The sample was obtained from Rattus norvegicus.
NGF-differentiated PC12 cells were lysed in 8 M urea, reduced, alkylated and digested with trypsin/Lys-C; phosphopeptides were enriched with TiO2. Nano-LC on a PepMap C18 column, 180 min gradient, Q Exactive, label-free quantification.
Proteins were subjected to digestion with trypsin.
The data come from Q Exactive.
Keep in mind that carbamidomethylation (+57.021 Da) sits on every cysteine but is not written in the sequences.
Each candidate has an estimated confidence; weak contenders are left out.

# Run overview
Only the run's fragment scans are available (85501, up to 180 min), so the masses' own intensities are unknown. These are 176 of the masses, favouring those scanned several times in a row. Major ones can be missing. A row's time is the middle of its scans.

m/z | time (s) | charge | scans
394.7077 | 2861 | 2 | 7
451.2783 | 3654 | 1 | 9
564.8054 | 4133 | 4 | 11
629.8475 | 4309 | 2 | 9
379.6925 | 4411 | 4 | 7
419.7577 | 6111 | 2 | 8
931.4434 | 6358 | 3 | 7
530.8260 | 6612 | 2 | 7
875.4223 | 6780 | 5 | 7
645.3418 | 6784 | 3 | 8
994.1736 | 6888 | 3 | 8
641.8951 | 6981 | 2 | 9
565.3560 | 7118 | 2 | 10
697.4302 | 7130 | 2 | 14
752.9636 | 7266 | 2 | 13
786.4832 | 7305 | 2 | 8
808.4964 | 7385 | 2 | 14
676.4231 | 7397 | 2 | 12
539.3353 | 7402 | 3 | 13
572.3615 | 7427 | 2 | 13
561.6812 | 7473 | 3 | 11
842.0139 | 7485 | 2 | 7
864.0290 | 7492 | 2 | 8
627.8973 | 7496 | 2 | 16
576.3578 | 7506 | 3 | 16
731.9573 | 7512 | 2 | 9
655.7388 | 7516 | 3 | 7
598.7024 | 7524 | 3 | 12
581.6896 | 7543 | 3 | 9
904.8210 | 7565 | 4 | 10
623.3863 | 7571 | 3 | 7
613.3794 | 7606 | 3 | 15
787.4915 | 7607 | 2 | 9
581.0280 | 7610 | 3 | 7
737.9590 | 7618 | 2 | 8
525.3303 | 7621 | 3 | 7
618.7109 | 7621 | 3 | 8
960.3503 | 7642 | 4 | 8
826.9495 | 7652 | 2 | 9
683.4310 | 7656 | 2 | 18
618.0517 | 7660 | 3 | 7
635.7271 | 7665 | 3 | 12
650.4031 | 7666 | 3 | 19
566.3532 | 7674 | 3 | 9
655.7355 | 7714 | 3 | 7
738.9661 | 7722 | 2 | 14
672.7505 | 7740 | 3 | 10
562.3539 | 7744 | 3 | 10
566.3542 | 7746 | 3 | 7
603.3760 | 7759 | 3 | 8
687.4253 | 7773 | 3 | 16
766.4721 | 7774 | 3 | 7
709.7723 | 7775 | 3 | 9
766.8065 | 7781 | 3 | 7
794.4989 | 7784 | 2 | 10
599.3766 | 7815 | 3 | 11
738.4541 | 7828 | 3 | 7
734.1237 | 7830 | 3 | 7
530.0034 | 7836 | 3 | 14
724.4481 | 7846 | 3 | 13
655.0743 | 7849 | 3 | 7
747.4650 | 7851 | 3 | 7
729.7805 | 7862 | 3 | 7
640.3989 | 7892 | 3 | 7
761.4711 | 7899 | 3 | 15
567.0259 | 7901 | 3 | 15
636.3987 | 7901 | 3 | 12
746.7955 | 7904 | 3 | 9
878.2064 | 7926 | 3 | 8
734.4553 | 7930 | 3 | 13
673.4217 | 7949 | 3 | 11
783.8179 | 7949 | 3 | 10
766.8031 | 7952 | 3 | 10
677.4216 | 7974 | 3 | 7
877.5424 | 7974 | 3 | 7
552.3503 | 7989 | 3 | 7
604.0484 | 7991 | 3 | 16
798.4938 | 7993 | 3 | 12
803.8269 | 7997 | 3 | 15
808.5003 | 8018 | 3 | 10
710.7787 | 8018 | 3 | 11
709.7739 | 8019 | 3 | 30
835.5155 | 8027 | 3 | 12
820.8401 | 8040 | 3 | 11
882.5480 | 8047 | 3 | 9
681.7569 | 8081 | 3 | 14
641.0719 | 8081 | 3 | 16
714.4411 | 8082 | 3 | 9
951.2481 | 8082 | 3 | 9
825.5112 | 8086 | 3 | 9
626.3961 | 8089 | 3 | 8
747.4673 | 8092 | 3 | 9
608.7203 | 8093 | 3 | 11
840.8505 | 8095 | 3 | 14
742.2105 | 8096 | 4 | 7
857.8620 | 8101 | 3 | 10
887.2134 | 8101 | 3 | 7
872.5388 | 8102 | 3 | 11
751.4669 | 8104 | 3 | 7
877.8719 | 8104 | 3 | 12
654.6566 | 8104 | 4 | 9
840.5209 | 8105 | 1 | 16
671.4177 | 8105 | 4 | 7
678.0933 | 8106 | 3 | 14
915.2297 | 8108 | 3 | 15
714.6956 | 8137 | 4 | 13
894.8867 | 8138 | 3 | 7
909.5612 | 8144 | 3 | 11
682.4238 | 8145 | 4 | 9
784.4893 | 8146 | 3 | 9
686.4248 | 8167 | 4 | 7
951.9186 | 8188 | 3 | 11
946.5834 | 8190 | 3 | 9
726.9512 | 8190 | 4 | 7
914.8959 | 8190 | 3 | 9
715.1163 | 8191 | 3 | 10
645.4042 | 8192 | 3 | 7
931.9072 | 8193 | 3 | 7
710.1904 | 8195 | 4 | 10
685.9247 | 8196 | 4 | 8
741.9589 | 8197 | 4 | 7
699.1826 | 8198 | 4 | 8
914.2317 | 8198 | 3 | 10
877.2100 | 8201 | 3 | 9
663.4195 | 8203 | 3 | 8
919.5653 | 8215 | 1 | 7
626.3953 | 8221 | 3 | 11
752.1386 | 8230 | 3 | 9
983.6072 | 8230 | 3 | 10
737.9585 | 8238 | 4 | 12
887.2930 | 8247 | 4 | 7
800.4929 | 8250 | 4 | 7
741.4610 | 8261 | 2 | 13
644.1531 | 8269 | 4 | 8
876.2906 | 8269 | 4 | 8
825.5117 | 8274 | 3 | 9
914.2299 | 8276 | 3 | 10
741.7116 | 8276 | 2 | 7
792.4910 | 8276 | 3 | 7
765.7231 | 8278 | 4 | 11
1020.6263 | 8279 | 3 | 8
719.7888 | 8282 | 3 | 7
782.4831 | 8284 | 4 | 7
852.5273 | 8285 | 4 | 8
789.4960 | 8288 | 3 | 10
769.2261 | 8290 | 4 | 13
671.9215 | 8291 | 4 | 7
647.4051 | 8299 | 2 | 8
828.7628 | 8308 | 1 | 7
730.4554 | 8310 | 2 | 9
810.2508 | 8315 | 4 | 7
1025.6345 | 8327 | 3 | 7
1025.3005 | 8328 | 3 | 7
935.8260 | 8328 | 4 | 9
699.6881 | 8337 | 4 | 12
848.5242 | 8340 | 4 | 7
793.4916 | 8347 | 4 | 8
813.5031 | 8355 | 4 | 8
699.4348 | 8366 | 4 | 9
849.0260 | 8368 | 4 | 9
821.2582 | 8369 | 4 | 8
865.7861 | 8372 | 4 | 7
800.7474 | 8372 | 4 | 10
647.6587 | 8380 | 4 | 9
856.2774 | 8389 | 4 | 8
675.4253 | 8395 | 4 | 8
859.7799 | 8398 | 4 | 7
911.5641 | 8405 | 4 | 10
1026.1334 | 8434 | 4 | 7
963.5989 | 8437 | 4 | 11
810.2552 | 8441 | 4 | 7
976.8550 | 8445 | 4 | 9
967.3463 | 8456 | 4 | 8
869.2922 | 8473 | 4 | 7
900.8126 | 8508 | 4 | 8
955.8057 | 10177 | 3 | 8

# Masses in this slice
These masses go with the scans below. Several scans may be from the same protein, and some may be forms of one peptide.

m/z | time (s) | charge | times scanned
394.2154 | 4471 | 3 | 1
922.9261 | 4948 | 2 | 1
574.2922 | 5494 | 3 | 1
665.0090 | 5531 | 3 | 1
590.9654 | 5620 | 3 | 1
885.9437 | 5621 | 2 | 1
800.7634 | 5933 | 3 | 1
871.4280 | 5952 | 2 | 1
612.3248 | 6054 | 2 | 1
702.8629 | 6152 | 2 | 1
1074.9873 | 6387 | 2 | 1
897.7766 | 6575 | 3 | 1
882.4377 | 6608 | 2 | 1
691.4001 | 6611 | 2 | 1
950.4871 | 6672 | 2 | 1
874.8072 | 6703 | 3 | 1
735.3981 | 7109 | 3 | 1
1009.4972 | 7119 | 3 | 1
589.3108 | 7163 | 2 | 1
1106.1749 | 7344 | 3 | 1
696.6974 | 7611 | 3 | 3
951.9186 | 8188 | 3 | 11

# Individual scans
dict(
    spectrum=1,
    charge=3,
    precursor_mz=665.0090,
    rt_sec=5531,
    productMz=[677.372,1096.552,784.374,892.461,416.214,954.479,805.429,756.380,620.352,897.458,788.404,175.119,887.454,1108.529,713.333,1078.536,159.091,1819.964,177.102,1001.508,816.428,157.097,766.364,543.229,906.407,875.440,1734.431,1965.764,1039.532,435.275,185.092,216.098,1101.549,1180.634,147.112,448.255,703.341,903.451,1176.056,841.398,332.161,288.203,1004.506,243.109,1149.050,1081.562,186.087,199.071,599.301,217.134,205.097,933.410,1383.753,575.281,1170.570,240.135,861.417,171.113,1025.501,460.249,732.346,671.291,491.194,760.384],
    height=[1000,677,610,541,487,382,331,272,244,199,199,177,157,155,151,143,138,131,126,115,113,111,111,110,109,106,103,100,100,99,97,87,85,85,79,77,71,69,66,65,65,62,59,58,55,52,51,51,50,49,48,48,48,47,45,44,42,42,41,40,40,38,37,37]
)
Peptide candidates:
#1 LQHGYNAIGFSQGGQFLR (secure)
Source protein: Palmitoyl-protein thioesterase 1 (Ppt1, P45479)
Interpreted peaks: 171.113 -> internal IG, 175.119 -> y1, 177.102 -> internal GF-CO, 186.087 -> internal NA, 205.097 -> internal GF, 216.098 -> internal SQ, 243.109 -> internal QGG, 288.203 -> y2, 435.275 -> y3, 620.352 -> y5, 677.372 -> y6, 713.333 -> b6, 756.380 -> a7, 766.364 -> b7-H2O, 784.374 -> b7, 788.404 -> y7-NH3, 805.429 -> y7, 875.440 -> y8-NH3, 892.461 -> y8, 897.458 -> b8, 954.479 -> b9, 1039.532 -> y9, 1078.536 -> y10-H2O, 1096.552 -> y10, 1101.549 -> b10, 1170.570 -> b11-H2O

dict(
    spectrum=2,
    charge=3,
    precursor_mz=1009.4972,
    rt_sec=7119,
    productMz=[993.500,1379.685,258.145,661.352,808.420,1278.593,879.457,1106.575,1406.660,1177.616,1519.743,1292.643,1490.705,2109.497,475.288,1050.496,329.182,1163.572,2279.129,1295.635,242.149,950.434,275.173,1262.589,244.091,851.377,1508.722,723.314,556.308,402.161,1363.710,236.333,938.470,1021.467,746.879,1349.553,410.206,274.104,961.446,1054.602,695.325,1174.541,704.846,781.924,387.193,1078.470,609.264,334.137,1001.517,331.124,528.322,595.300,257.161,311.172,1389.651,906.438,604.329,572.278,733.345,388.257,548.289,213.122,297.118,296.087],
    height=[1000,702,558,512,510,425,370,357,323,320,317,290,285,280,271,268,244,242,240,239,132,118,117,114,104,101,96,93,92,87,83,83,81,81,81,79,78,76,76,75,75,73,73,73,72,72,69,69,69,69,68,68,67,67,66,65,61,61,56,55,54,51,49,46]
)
Peptide candidates:
#1 SGLAQVNQHDIDQLQSDAINAFGESLQK (secure)
Source protein: Nucleoporin 205kDa (Predicted) (Nup205, A6IEN8)
Interpreted peaks: 242.149 -> internal QL, 244.091 -> internal DQ, 257.161 -> y2-H2O, 258.145 -> b3, 274.104 -> internal SDA, 275.173 -> y2, 311.172 -> b4-H2O, 329.182 -> b4, 331.124 -> internal QSD, 334.137 -> internal FGE, 388.257 -> y3, 402.161 -> internal QSDA, 475.288 -> y4, 556.308 -> b6, 604.329 -> y5, 661.352 -> y6, 695.325 -> b13-NH3^2, 808.420 -> y7, 879.457 -> y8, 993.500 -> y9, 1050.496 -> b10, 1106.575 -> y10, 1163.572 -> b11, 1177.616 -> y11, 1278.593 -> b12, 1292.643 -> y12, 1379.685 -> y13, 1389.651 -> b13-NH3, 1406.660 -> b13, 1490.705 -> y14-NH3, 1519.743 -> b14

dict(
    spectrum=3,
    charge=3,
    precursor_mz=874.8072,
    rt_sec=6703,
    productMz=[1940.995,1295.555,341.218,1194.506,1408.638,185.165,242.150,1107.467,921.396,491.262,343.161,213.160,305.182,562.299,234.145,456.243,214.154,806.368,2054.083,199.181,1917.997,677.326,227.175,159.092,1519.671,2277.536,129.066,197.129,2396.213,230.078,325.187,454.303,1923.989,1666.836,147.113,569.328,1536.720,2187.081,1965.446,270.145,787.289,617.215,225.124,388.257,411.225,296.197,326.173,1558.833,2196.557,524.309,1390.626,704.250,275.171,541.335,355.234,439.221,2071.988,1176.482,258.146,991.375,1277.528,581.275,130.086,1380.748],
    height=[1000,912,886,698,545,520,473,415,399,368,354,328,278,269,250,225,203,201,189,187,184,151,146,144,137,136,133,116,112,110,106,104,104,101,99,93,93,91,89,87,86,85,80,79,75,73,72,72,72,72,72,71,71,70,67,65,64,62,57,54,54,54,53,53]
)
Peptide candidates:
#1 ILNDLLPFCRPGPEGQLAATALQK (probable)
Source protein: Rho guanine nucleotide exchange factor 1 (Arhgef1, Q9Z1I6)
Interpreted peaks: 130.086 -> y1-NH3, 147.113 -> y1, 199.181 -> a2, 227.175 -> b2, 258.146 -> y2-NH3, 275.171 -> y2, 341.218 -> b3, 343.161 -> internal LND, 388.257 -> y3, 439.221 -> b4-NH3, 456.243 -> b4, 541.335 -> a5, 569.328 -> b5, 1380.748 -> y14, 1940.995 -> y18, 2054.083 -> y19
Likely co-fragmented peptide: VLQLTSWDEDAWASK/2 at m/z 874.93, with 213.160 -> b2, 234.145 -> y2, 305.182 -> y3, 454.303 -> b4, 491.262 -> y4, 562.299 -> y5, 677.326 -> y6, 806.368 -> y7, 921.396 -> y8, 1107.467 -> y9, 1194.506 -> y10, 1295.555 -> y11, 1408.638 -> y12

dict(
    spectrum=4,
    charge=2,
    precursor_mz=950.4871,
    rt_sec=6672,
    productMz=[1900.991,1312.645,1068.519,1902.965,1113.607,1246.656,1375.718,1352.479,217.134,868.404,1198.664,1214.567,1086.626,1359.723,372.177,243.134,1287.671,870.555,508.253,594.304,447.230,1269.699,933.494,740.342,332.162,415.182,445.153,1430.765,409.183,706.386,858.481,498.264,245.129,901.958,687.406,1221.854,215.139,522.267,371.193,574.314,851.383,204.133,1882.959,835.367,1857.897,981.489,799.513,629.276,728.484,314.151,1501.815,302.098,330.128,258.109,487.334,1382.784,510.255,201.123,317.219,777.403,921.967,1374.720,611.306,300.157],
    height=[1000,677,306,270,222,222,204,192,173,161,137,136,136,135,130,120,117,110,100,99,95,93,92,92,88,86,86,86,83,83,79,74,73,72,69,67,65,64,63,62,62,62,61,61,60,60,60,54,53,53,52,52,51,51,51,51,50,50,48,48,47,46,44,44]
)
Peptide candidates:
#1 GPGSGGLSSSPSEILQELGK (probable)
Source protein: Glutaminase kidney isoform, mitochondrial (Gls, P13264)
Interpreted peaks: 204.133 -> y2, 317.219 -> y3, 508.253 -> b7-H2O, 574.314 -> y5, 687.406 -> y6, 921.967 -> y19^2, 1113.607 -> y10, 1287.671 -> y12, 1374.720 -> y13

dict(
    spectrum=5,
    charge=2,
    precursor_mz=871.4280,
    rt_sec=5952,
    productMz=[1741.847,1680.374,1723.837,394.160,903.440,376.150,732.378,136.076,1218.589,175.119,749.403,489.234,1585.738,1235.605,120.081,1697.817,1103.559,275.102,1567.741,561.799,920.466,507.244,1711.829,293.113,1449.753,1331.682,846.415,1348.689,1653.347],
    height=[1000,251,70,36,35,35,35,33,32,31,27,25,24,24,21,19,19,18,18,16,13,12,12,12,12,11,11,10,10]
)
Peptide candidates:
#1 [Acetyl]-SYTLDSLGNPSAYRR (probable)
Source protein: Neurofilament medium polypeptide (Nefm, P12839)
Interpreted peaks: 136.076 -> imm. Y, 175.119 -> y1, 275.102 -> b2-H2O, 293.113 -> b2, 376.150 -> b3-H2O, 394.160 -> b3, 489.234 -> b4-H2O, 507.244 -> b4, 732.378 -> y6-NH3, 749.403 -> y6, 846.415 -> y7-NH3, 903.440 -> y8-NH3, 920.466 -> y8, 1103.559 -> y10-NH3, 1218.589 -> y11-NH3, 1235.605 -> y11, 1331.682 -> y12-NH3, 1348.689 -> y12, 1449.753 -> y13, 1567.741 -> b14, 1741.847 -> precursor

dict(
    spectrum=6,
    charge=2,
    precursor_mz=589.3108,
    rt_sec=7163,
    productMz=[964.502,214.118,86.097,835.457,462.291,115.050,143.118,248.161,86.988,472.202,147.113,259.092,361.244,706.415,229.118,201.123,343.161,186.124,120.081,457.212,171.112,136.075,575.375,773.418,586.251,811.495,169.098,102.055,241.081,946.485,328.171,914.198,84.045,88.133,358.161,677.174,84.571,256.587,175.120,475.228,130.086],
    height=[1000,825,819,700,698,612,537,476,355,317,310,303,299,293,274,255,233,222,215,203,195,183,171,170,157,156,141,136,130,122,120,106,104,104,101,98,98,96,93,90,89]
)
Peptide candidates:
#1 [Carbamyl]-AVEEMITITK (probable)
Source protein: Neurofilament medium polypeptide (Nefm, P12839)
Interpreted peaks: 84.045 -> imm. E-H2O, 86.097 -> imm. L/I, 102.055 -> imm. E, 115.050 -> b1, 130.086 -> y1-NH3, 147.113 -> y1, 186.124 -> a2, 201.123 -> internal VE-CO, 214.118 -> b2, 229.118 -> internal VE, 241.081 -> internal EE-H2O, 248.161 -> y2, 259.092 -> internal EE, 343.161 -> b3, 358.161 -> internal VEE, 361.244 -> y3, 462.291 -> y4, 472.202 -> b4, 575.375 -> y5, 706.415 -> y6, 835.457 -> y7, 946.485 -> y8-H2O, 964.502 -> y8

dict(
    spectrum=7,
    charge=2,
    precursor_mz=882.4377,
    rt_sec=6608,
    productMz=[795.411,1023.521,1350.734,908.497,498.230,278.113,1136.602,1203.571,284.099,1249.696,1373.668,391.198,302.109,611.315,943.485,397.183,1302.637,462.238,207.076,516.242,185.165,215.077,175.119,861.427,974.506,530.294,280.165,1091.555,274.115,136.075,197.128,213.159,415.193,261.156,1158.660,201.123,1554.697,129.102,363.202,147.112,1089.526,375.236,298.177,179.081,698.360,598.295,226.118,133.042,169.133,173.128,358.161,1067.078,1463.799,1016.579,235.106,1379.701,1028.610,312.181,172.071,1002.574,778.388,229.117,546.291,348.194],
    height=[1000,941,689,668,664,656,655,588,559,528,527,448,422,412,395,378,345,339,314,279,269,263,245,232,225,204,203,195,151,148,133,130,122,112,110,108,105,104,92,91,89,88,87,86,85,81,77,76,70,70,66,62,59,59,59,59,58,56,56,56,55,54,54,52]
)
Peptide candidates:
#1 [Carbamyl]-YAIAVNDLGTEYVHR (probable)
Source protein: Glutaminase kidney isoform, mitochondrial (Gls, P13264)
Interpreted peaks: 136.075 -> imm. Y, 175.119 -> y1, 179.081 -> a1, 207.076 -> b1, 278.113 -> b2, 312.181 -> y2, 363.202 -> a3, 391.198 -> b3, 462.238 -> b4, 861.427 -> y7, 974.506 -> y8, 1089.526 -> y9, 1203.571 -> y10, 1302.637 -> y11, 1373.668 -> y12

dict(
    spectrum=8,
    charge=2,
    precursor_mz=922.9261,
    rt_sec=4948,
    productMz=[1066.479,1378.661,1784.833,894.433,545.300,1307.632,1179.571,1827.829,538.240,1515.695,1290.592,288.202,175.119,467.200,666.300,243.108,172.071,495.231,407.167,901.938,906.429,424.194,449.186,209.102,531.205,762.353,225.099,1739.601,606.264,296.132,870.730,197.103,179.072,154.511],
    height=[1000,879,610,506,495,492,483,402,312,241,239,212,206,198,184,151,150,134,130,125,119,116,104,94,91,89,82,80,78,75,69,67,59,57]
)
Peptide candidates:
#1 [Carbamyl]-QASHAQLGDAYDQEIR (probable)
Source protein: Neurofilament medium polypeptide (Nefm, P12839)
Interpreted peaks: 172.071 -> b1, 175.119 -> y1, 209.102 -> internal HA, 225.099 -> b2-H2O, 243.108 -> b2, 288.202 -> y2, 424.194 -> internal SHAQ, 449.186 -> b4-H2O, 467.200 -> b4, 538.240 -> b5, 545.300 -> y4, 666.300 -> b6, 762.353 -> b7-NH3, 894.433 -> y7, 1066.479 -> y9, 1179.571 -> y10, 1290.592 -> y11-NH3, 1307.632 -> y11, 1378.661 -> y12, 1515.695 -> y13

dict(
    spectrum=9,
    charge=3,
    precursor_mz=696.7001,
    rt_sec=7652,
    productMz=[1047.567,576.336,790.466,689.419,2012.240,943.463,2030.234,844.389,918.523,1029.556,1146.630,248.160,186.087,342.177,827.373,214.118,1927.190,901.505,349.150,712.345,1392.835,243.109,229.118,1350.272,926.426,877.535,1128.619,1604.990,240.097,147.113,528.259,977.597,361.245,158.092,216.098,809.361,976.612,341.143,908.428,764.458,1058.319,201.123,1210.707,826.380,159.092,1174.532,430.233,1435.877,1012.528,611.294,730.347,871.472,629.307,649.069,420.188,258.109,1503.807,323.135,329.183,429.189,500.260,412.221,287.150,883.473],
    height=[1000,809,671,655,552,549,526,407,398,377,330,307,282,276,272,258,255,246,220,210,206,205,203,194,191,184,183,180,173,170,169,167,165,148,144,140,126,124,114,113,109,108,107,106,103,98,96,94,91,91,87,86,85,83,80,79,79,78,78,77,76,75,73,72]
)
Peptide candidates: no confident match
A peptide near this m/z would explain some peaks: VNQWTTNVVEQTLSQLTK/3 at m/z 697.04, with 147.113 -> y1, 214.118 -> b2, 248.160 -> y2, 342.177 -> b3, 361.245 -> y3, 528.259 -> b4, 576.336 -> y5, 629.307 -> b5, 689.419 -> y6, 730.347 -> b6, 790.466 -> y7, 844.389 -> b7, 918.523 -> y8, 943.463 -> b8, 1047.567 -> y9, 1146.630 -> y10

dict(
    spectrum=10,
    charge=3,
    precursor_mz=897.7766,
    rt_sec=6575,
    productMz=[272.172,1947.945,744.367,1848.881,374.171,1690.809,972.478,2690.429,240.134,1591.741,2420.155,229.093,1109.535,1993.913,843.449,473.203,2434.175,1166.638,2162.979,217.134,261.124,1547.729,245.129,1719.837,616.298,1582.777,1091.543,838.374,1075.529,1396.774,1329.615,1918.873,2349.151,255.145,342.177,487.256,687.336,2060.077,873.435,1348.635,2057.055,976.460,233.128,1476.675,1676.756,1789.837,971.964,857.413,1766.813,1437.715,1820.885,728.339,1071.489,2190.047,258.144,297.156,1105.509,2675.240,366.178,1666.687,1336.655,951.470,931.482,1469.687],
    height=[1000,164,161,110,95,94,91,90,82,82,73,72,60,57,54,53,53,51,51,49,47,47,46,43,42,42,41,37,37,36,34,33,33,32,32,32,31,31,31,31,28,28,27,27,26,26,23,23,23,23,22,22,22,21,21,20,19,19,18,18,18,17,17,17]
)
Peptide candidates:
#1 KEPFELEAFYTNLHEVPYPDPR (secure)
Source protein: Heat shock 70 kDa protein 4L (Hspa4l, F7F2F3)
Interpreted peaks: 217.134 -> internal PF-CO, 233.128 -> internal PY-CO, 240.134 -> b2-H2O, 245.129 -> internal PF, 255.145 -> y2-NH3, 258.144 -> b2, 261.124 -> internal PY, 272.172 -> y2, 366.178 -> internal HEV, 374.171 -> internal EPF, 473.203 -> internal PYPD, 487.256 -> internal PFEL, 616.298 -> internal PFELE, 687.336 -> internal PFELEA, 744.367 -> y6, 873.435 -> b7, 972.478 -> y8, 1091.543 -> b9, 1109.535 -> y9, 1336.655 -> y11, 1437.715 -> y12, 1469.687 -> b12, 1582.777 -> b13, 1719.837 -> b14, 1820.885 -> a15, 1848.881 -> b15, 1947.945 -> b16, 2190.047 -> y18, 2420.155 -> b20, 2434.175 -> y20

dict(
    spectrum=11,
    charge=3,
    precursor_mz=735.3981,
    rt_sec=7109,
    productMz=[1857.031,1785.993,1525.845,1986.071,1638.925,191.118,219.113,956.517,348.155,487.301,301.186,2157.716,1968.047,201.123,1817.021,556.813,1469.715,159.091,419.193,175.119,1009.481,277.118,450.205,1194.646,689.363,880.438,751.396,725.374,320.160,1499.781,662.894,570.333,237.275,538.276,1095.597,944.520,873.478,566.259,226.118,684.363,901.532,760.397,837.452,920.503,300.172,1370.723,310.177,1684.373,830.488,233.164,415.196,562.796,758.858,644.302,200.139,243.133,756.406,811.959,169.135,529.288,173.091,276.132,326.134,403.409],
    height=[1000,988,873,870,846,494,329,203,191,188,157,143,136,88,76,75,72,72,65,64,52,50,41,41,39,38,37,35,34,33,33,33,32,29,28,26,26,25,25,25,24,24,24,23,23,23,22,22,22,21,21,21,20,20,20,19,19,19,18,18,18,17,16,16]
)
Peptide candidates:
#1 AFEAFLSNIVRPVASDIQAR (secure)
Source protein: Fibronectin type III domain containing 3a (Fndc3a, A0A8I6AXU9)
Interpreted peaks: 175.119 -> y1, 191.118 -> a2, 201.123 -> internal LS, 219.113 -> b2, 277.118 -> internal FE, 320.160 -> a3, 348.155 -> b3, 419.193 -> b4, 487.301 -> y4, 556.813 -> y10^2, 566.259 -> b5, 662.894 -> y12^2, 689.363 -> y6, 760.397 -> y7, 920.503 -> y17-NH3^2, 956.517 -> y9, 1095.597 -> y10-NH3, 1194.646 -> y11-NH3, 1525.845 -> y14, 1638.925 -> y15, 1785.993 -> y16, 1857.031 -> y17, 1968.047 -> y18-H2O, 1986.071 -> y18

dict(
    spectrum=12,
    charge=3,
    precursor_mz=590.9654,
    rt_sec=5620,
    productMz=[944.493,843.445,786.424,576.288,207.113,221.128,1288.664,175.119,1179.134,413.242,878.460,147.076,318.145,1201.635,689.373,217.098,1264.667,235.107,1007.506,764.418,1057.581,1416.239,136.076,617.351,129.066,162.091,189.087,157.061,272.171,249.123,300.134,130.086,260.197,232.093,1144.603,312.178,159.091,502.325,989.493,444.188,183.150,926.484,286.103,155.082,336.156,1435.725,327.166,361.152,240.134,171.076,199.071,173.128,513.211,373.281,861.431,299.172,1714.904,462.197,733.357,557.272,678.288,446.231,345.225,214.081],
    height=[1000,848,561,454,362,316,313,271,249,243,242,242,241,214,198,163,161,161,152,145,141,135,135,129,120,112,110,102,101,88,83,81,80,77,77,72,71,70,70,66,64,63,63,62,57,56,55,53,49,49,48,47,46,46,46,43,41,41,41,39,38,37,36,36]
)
Peptide candidates:
#1 FSTFSGSITGPLYTHR (secure)
Source protein: Neurofilament medium polypeptide (Nefm, P12839)
Interpreted peaks: 136.076 -> imm. Y, 155.082 -> internal GP, 171.076 -> internal ST-H2O, 175.119 -> y1, 189.087 -> internal ST, 207.113 -> y3^2, 214.081 -> internal SGS-H2O, 217.098 -> b2-H2O, 221.128 -> internal TF-CO, 232.093 -> internal SGS, 235.107 -> b2, 249.123 -> internal TF, 312.178 -> y2, 318.145 -> b3-H2O, 336.156 -> b3, 576.288 -> y4, 689.373 -> y5, 786.424 -> y6, 843.445 -> y7, 926.484 -> y8-H2O, 944.493 -> y8, 1057.581 -> y9, 1144.603 -> y10, 1201.635 -> y11, 1288.664 -> y12, 1435.725 -> y13

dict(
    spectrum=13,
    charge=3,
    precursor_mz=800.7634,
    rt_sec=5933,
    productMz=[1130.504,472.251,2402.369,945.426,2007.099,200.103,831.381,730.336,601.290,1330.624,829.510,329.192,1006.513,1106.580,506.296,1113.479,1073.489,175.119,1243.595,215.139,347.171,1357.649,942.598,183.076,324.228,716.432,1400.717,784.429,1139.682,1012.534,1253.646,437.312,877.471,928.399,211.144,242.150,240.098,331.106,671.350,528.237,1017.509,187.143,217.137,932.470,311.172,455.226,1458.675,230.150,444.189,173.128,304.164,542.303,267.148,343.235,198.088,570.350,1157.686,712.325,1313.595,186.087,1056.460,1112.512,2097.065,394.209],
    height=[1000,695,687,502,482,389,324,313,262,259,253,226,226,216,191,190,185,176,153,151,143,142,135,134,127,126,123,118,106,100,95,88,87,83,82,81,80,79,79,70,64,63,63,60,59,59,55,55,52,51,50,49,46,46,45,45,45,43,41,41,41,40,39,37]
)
Peptide candidates:
#1 LTKYPLLLQSIGQNTEEPAER (secure)
Source protein: Rho guanine nucleotide exchange factor 1 (Arhgef1, Q9Z1I6)
Interpreted peaks: 175.119 -> y1, 186.087 -> internal GQ, 187.143 -> a2, 211.144 -> internal PL, 215.139 -> b2, 230.150 -> internal TK, 242.150 -> internal LQ, 304.164 -> y2, 324.228 -> internal PLL, 343.235 -> b3, 437.312 -> internal PLLL, 455.226 -> y4-NH3, 472.251 -> y4, 506.296 -> b4, 528.237 -> y9-H2O^2, 570.350 -> b10-H2O^2, 601.290 -> y5, 712.325 -> y6-H2O, 716.432 -> b6, 730.336 -> y6, 829.510 -> b7, 831.381 -> y7, 928.399 -> y8-NH3, 942.598 -> b8, 945.426 -> y8, 1056.460 -> y9-NH3, 1073.489 -> y9, 1112.512 -> y10-H2O, 1113.479 -> y10-NH3, 1130.504 -> y10, 1139.682 -> b10-H2O, 1157.686 -> b10, 1243.595 -> y11, 1313.595 -> y12-NH3, 1330.624 -> y12, 1458.675 -> y13

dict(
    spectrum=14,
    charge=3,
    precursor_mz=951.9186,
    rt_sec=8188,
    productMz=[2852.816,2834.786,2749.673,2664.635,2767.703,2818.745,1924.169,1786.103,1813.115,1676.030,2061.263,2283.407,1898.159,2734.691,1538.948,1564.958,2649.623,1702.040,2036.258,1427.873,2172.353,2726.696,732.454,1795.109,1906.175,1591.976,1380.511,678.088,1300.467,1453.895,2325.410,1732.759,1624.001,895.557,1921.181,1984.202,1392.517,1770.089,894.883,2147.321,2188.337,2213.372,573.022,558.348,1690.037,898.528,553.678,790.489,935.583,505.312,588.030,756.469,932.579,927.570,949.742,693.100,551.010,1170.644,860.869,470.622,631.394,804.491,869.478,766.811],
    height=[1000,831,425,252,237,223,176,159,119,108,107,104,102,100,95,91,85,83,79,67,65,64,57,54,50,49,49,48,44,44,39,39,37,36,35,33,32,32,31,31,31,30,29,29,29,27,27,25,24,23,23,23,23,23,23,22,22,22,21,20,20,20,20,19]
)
Peptide candidates: unassigned

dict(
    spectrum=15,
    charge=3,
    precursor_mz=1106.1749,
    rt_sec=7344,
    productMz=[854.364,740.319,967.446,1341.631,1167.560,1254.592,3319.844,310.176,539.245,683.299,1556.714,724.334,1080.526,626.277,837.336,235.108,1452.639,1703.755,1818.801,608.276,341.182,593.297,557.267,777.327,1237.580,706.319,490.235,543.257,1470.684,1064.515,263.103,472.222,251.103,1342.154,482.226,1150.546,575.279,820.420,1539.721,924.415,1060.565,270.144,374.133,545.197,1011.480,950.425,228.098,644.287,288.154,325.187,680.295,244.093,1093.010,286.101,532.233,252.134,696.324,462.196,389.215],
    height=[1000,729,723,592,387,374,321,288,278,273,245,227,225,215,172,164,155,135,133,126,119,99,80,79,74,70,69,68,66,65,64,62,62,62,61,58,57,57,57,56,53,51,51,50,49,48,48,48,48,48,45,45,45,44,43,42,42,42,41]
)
Peptide candidates:
#1 LAYSSAMLSSAESSLDFSQSSSLLNGGSGGDYK (secure)
Source protein: Neurofilament medium polypeptide (Nefm, P12839)
Interpreted peaks: 235.108 -> internal AY, 251.103 -> internal YS, 263.103 -> internal DF, 270.144 -> internal LSS-H2O, 288.154 -> internal LSS, 310.176 -> y2, 482.226 -> y4, 539.245 -> y5, 575.279 -> b6-H2O, 593.297 -> b6, 626.277 -> y6, 683.299 -> y7, 706.319 -> b7-H2O, 724.334 -> b7, 740.319 -> y8, 837.336 -> y9-NH3, 854.364 -> y9, 950.425 -> y10-NH3, 967.446 -> y10, 1011.480 -> b10, 1064.515 -> b11-H2O, 1080.526 -> y11, 1150.546 -> y12-NH3, 1167.560 -> y12, 1237.580 -> y13-NH3, 1254.592 -> y13, 1341.631 -> y14, 1556.714 -> y16, 1818.801 -> y18

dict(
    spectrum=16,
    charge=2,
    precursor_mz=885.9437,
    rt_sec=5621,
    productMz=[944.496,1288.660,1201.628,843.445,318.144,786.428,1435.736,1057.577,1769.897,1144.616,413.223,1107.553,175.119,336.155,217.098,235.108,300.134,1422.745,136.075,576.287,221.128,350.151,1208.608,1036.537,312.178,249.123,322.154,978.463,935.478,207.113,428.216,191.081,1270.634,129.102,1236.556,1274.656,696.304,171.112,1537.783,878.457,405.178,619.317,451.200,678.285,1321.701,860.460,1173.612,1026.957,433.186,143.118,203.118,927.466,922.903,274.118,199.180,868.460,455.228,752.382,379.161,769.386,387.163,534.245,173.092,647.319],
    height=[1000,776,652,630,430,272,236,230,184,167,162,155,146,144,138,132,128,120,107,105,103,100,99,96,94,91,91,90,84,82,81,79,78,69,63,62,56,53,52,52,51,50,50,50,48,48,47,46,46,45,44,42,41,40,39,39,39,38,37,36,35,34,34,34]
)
Same neutral mass as scan 12, in a different charge state and at about the same time. Shared peaks include that scan's y6, y7, y8, y9, y10, y11, y12 and y13.
Peptide candidates:
#1 FSTFSGSITGPLYTHR (secure)
Source protein: Neurofilament medium polypeptide (Nefm, P12839)
Interpreted peaks: 136.075 -> imm. Y, 175.119 -> y1, 207.113 -> a2, 217.098 -> b2-H2O, 221.128 -> internal TF-CO, 235.108 -> b2, 249.123 -> internal TF, 312.178 -> y2, 318.144 -> b3-H2O, 336.155 -> b3, 379.161 -> internal FSGS, 413.223 -> y3, 576.287 -> y4, 696.304 -> b7-H2O, 786.428 -> y6, 843.445 -> y7, 927.466 -> y8-NH3, 944.496 -> y8, 1057.577 -> y9, 1144.616 -> y10, 1201.628 -> y11, 1270.634 -> y12-H2O, 1288.660 -> y12, 1435.736 -> y13

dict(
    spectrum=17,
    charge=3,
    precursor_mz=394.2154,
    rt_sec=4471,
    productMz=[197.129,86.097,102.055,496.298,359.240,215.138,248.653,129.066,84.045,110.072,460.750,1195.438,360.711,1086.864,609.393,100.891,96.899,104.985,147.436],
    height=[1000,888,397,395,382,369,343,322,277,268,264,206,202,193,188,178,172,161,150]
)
Peptide candidates:
#1 EIEAEIHALR (probable)
Source protein: Neurofilament medium polypeptide (Nefm, P12839)
Interpreted peaks: 84.045 -> imm. E-H2O, 86.097 -> imm. L/I, 102.055 -> a1, 110.072 -> imm. H, 215.138 -> a2, 248.653 -> y4^2, 359.240 -> y3, 360.711 -> y6-H2O^2, 460.750 -> y8-H2O^2, 496.298 -> y4, 609.393 -> y5

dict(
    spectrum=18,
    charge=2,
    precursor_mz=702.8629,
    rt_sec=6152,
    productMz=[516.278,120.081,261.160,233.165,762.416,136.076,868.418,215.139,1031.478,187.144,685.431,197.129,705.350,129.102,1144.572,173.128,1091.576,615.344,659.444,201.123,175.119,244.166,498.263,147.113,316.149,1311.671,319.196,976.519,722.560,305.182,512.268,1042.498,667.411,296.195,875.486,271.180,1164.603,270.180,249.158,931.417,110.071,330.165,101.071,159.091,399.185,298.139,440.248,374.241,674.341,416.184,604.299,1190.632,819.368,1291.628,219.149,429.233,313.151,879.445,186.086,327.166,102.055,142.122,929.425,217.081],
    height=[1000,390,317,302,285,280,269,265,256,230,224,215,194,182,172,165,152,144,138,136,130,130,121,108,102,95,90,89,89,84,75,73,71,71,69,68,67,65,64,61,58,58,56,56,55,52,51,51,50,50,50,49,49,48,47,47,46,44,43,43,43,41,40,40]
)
Peptide candidates:
#1 LFLYYTVENSR (secure)
Source protein: Ribosomal oxygenase 1 (Riox1, D3ZU57)
Interpreted peaks: 102.055 -> imm. E, 120.081 -> imm. F, 136.076 -> imm. Y, 175.119 -> y1, 233.165 -> a2, 261.160 -> b2, 330.165 -> internal TVE, 374.241 -> b3, 604.299 -> y5, 705.350 -> y6, 868.418 -> y7, 1031.478 -> y8, 1144.572 -> y9, 1291.628 -> y10
Likely co-fragmented peptide: LTVDTIFVPNTGK/2 at m/z 702.89, with 147.113 -> y1, 215.139 -> b2, 305.182 -> y3, 429.233 -> b4, 516.278 -> y5, 615.344 -> y6, 762.416 -> y7, 1091.576 -> y10

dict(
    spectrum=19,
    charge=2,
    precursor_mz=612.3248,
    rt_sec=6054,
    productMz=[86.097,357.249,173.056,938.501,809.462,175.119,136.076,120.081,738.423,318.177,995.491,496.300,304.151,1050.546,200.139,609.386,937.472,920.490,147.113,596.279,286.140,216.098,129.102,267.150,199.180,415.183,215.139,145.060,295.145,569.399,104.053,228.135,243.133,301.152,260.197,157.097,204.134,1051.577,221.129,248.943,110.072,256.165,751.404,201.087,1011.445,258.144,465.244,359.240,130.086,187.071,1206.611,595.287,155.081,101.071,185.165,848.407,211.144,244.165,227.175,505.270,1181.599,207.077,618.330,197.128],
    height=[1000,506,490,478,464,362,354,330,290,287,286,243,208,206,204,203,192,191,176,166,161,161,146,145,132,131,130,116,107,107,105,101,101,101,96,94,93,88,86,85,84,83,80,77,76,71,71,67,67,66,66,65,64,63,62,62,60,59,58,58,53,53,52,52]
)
Relative to scan 17, this peptide measures about 43.01 Da heavier. The peaks in common include scan 17's y3, y4 and y5.
Peptide candidates:
#1 [Carbamyl]-EIEAEIHALR (probable)
Source protein: Neurofilament medium polypeptide (Nefm, P12839)
Interpreted peaks: 86.097 -> imm. L/I, 110.072 -> imm. H, 145.060 -> a1, 173.056 -> b1, 175.119 -> y1, 201.087 -> internal EA, 215.139 -> internal IE-CO, 243.133 -> internal IE, 258.144 -> a2, 286.140 -> b2, 359.240 -> y3, 415.183 -> b3, 496.300 -> y4, 609.386 -> y5, 738.423 -> y6, 809.462 -> y7, 920.490 -> y8-H2O, 938.501 -> y8

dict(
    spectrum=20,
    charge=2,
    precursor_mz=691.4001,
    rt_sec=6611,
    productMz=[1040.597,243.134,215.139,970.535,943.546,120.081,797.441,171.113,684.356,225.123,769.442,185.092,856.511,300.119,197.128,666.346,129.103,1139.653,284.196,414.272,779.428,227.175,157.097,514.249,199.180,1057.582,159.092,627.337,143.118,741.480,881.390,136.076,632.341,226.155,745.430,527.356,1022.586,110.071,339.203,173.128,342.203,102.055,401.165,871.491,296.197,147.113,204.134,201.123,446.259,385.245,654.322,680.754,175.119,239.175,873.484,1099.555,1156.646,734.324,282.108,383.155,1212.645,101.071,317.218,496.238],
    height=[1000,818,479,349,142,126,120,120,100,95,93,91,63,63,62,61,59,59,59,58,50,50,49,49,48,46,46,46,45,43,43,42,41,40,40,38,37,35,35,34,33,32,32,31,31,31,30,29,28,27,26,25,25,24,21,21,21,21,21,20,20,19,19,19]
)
Peptide candidates:
#1 ELVPSDTLLGLPK (secure)
Source protein: Rho guanine nucleotide exchange factor 1 (Arhgef1, Q9Z1I6)
Interpreted peaks: 102.055 -> a1, 129.103 -> y1-H2O, 143.118 -> internal LG-CO, 147.113 -> y1, 157.097 -> internal PS-CO, 171.113 -> internal LG, 185.092 -> internal PS, 197.128 -> internal VP, 199.180 -> internal LL-CO, 215.139 -> a2, 225.123 -> b2-H2O, 226.155 -> y2-H2O, 227.175 -> internal LL, 243.134 -> b2, 282.108 -> internal PSD-H2O, 284.196 -> internal LLG, 300.119 -> internal PSD, 342.203 -> b3, 385.245 -> internal TLLG, 401.165 -> internal PSDT, 414.272 -> y4, 514.249 -> internal PSDTL, 527.356 -> y5, 627.337 -> internal PSDTLL, 741.480 -> y7, 856.511 -> y8, 943.546 -> y9, 1022.586 -> y10-H2O, 1040.597 -> y10

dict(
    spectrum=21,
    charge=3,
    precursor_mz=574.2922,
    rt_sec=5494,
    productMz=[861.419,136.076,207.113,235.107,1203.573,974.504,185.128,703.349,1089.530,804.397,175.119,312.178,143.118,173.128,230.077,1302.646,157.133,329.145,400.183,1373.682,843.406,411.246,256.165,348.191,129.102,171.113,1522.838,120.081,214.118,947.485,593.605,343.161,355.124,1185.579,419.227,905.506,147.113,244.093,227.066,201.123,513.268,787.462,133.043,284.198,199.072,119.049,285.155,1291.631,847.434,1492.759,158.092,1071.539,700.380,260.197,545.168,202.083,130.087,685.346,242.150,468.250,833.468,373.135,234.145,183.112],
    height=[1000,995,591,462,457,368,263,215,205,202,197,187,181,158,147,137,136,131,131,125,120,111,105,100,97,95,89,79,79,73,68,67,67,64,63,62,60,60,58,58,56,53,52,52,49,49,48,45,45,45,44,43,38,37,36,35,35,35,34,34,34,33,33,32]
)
Relative to scan 7, the neutral mass is about 43.01 Da lighter. The peaks in common include that scan's y1, y2, y7, y8, y9, y10, y11 and y12. Moved by the same mass: that scan's b2 to 235.107, b3 to 348.191, b4 to 419.227.
Peptide candidates:
#1 YAIAVNDLGTEYVHR (secure)
Source protein: Glutaminase kidney isoform, mitochondrial (Gls, P13264)
Interpreted peaks: 136.076 -> imm. Y, 143.118 -> internal AV-CO, 157.133 -> internal AI-CO, 158.092 -> y1-NH3, 171.113 -> internal AV, 175.119 -> y1, 185.128 -> internal AI, 202.083 -> internal ND-CO, 207.113 -> a2, 214.118 -> internal VN, 230.077 -> internal ND, 235.107 -> b2, 256.165 -> internal AIA, 284.198 -> internal IAV, 285.155 -> internal AVN, 312.178 -> y2, 329.145 -> internal VND, 343.161 -> internal NDL, 348.191 -> b3, 400.183 -> internal AVND, 411.246 -> y3, 419.227 -> b4, 685.346 -> y5-H2O, 703.349 -> y5, 804.397 -> y6, 843.406 -> y7-H2O, 861.419 -> y7, 974.504 -> y8, 1089.530 -> y9, 1203.573 -> y10, 1302.646 -> y11, 1373.682 -> y12

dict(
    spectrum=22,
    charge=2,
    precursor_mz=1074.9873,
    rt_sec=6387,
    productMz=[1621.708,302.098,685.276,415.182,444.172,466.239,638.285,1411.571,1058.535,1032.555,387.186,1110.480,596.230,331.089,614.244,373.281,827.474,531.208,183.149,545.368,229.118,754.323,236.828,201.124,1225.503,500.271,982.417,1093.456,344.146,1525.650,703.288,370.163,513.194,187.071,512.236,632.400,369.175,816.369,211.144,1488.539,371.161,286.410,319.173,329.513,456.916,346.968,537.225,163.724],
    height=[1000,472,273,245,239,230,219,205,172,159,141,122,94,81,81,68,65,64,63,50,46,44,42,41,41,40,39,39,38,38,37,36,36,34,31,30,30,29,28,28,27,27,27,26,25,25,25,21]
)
Peptide candidates:
#1 ADDLLPLGEDQTQDGDFGSR (secure)
Source protein: U4/U6.U5 tri-snRNP-associated protein 1 (Sart1, Q5XIW8)
Interpreted peaks: 183.149 -> internal LP-CO, 187.071 -> b2, 201.124 -> internal DL-CO, 211.144 -> internal LP, 229.118 -> internal DL, 302.098 -> b3, 319.173 -> y3, 344.146 -> internal DDL, 387.186 -> a4, 415.182 -> b4, 466.239 -> y4, 512.236 -> internal PLGED, 638.285 -> y6, 754.323 -> y14-NH3^2, 982.417 -> y9, 1093.456 -> y10-NH3, 1110.480 -> y10, 1225.503 -> y11, 1411.571 -> y13, 1621.708 -> y15

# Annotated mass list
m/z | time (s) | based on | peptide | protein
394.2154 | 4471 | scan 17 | EIEAEIHALR | Nefm
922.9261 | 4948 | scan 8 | [Carbamyl]-QASHAQLGDAYDQEIR | Nefm
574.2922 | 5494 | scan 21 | YAIAVNDLGTEYVHR | Gls
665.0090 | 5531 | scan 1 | LQHGYNAIGFSQGGQFLR | Ppt1
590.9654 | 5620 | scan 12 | FSTFSGSITGPLYTHR | Nefm
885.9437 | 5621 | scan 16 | FSTFSGSITGPLYTHR | Nefm
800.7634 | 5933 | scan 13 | LTKYPLLLQSIGQNTEEPAER | Arhgef1
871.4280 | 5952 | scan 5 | [Acetyl]-SYTLDSLGNPSAYRR | Nefm
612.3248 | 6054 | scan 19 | [Carbamyl]-EIEAEIHALR | Nefm
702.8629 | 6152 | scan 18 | LFLYYTVENSR | Riox1
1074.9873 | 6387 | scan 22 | ADDLLPLGEDQTQDGDFGSR | Sart1
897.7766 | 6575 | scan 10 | KEPFELEAFYTNLHEVPYPDPR | Hspa4l
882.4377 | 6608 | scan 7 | [Carbamyl]-YAIAVNDLGTEYVHR | Gls
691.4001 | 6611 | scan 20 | ELVPSDTLLGLPK | Arhgef1
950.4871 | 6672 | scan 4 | GPGSGGLSSSPSEILQELGK | Gls
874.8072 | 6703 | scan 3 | ILNDLLPFCRPGPEGQLAATALQK | Arhgef1
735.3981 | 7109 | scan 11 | AFEAFLSNIVRPVASDIQAR | Fndc3a
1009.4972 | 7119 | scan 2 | SGLAQVNQHDIDQLQSDAINAFGESLQK | Nup205
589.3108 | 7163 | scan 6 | [Carbamyl]-AVEEMITITK | Nefm
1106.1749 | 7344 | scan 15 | LAYSSAMLSSAESSLDFSQSSSLLNGGSGGDYK | Nefm
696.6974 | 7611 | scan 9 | no label | -
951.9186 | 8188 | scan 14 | no label | -

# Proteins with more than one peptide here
- Scans 3, 13 and 20: 3 peptides of Rho guanine nucleotide exchange factor 1 (Arhgef1, Q9Z1I6). These scans cover residues 398-410, 563-583 and 805-828 of its 919 residues.
- Scans 4, 7 and 21: 2 peptides of Glutaminase kidney isoform, mitochondrial (Gls, P13264). These scans cover residues 66-85 and 298-312 of its 674 residues.
- Scans 5, 6, 8, 12, 15, 16, 17 and 19: 6 peptides of Neurofilament medium polypeptide (Nefm, P12839). These scans cover residues 2-16, 62-94, 127-136, 139-154, 411-426 and 673-682 of its 846 residues.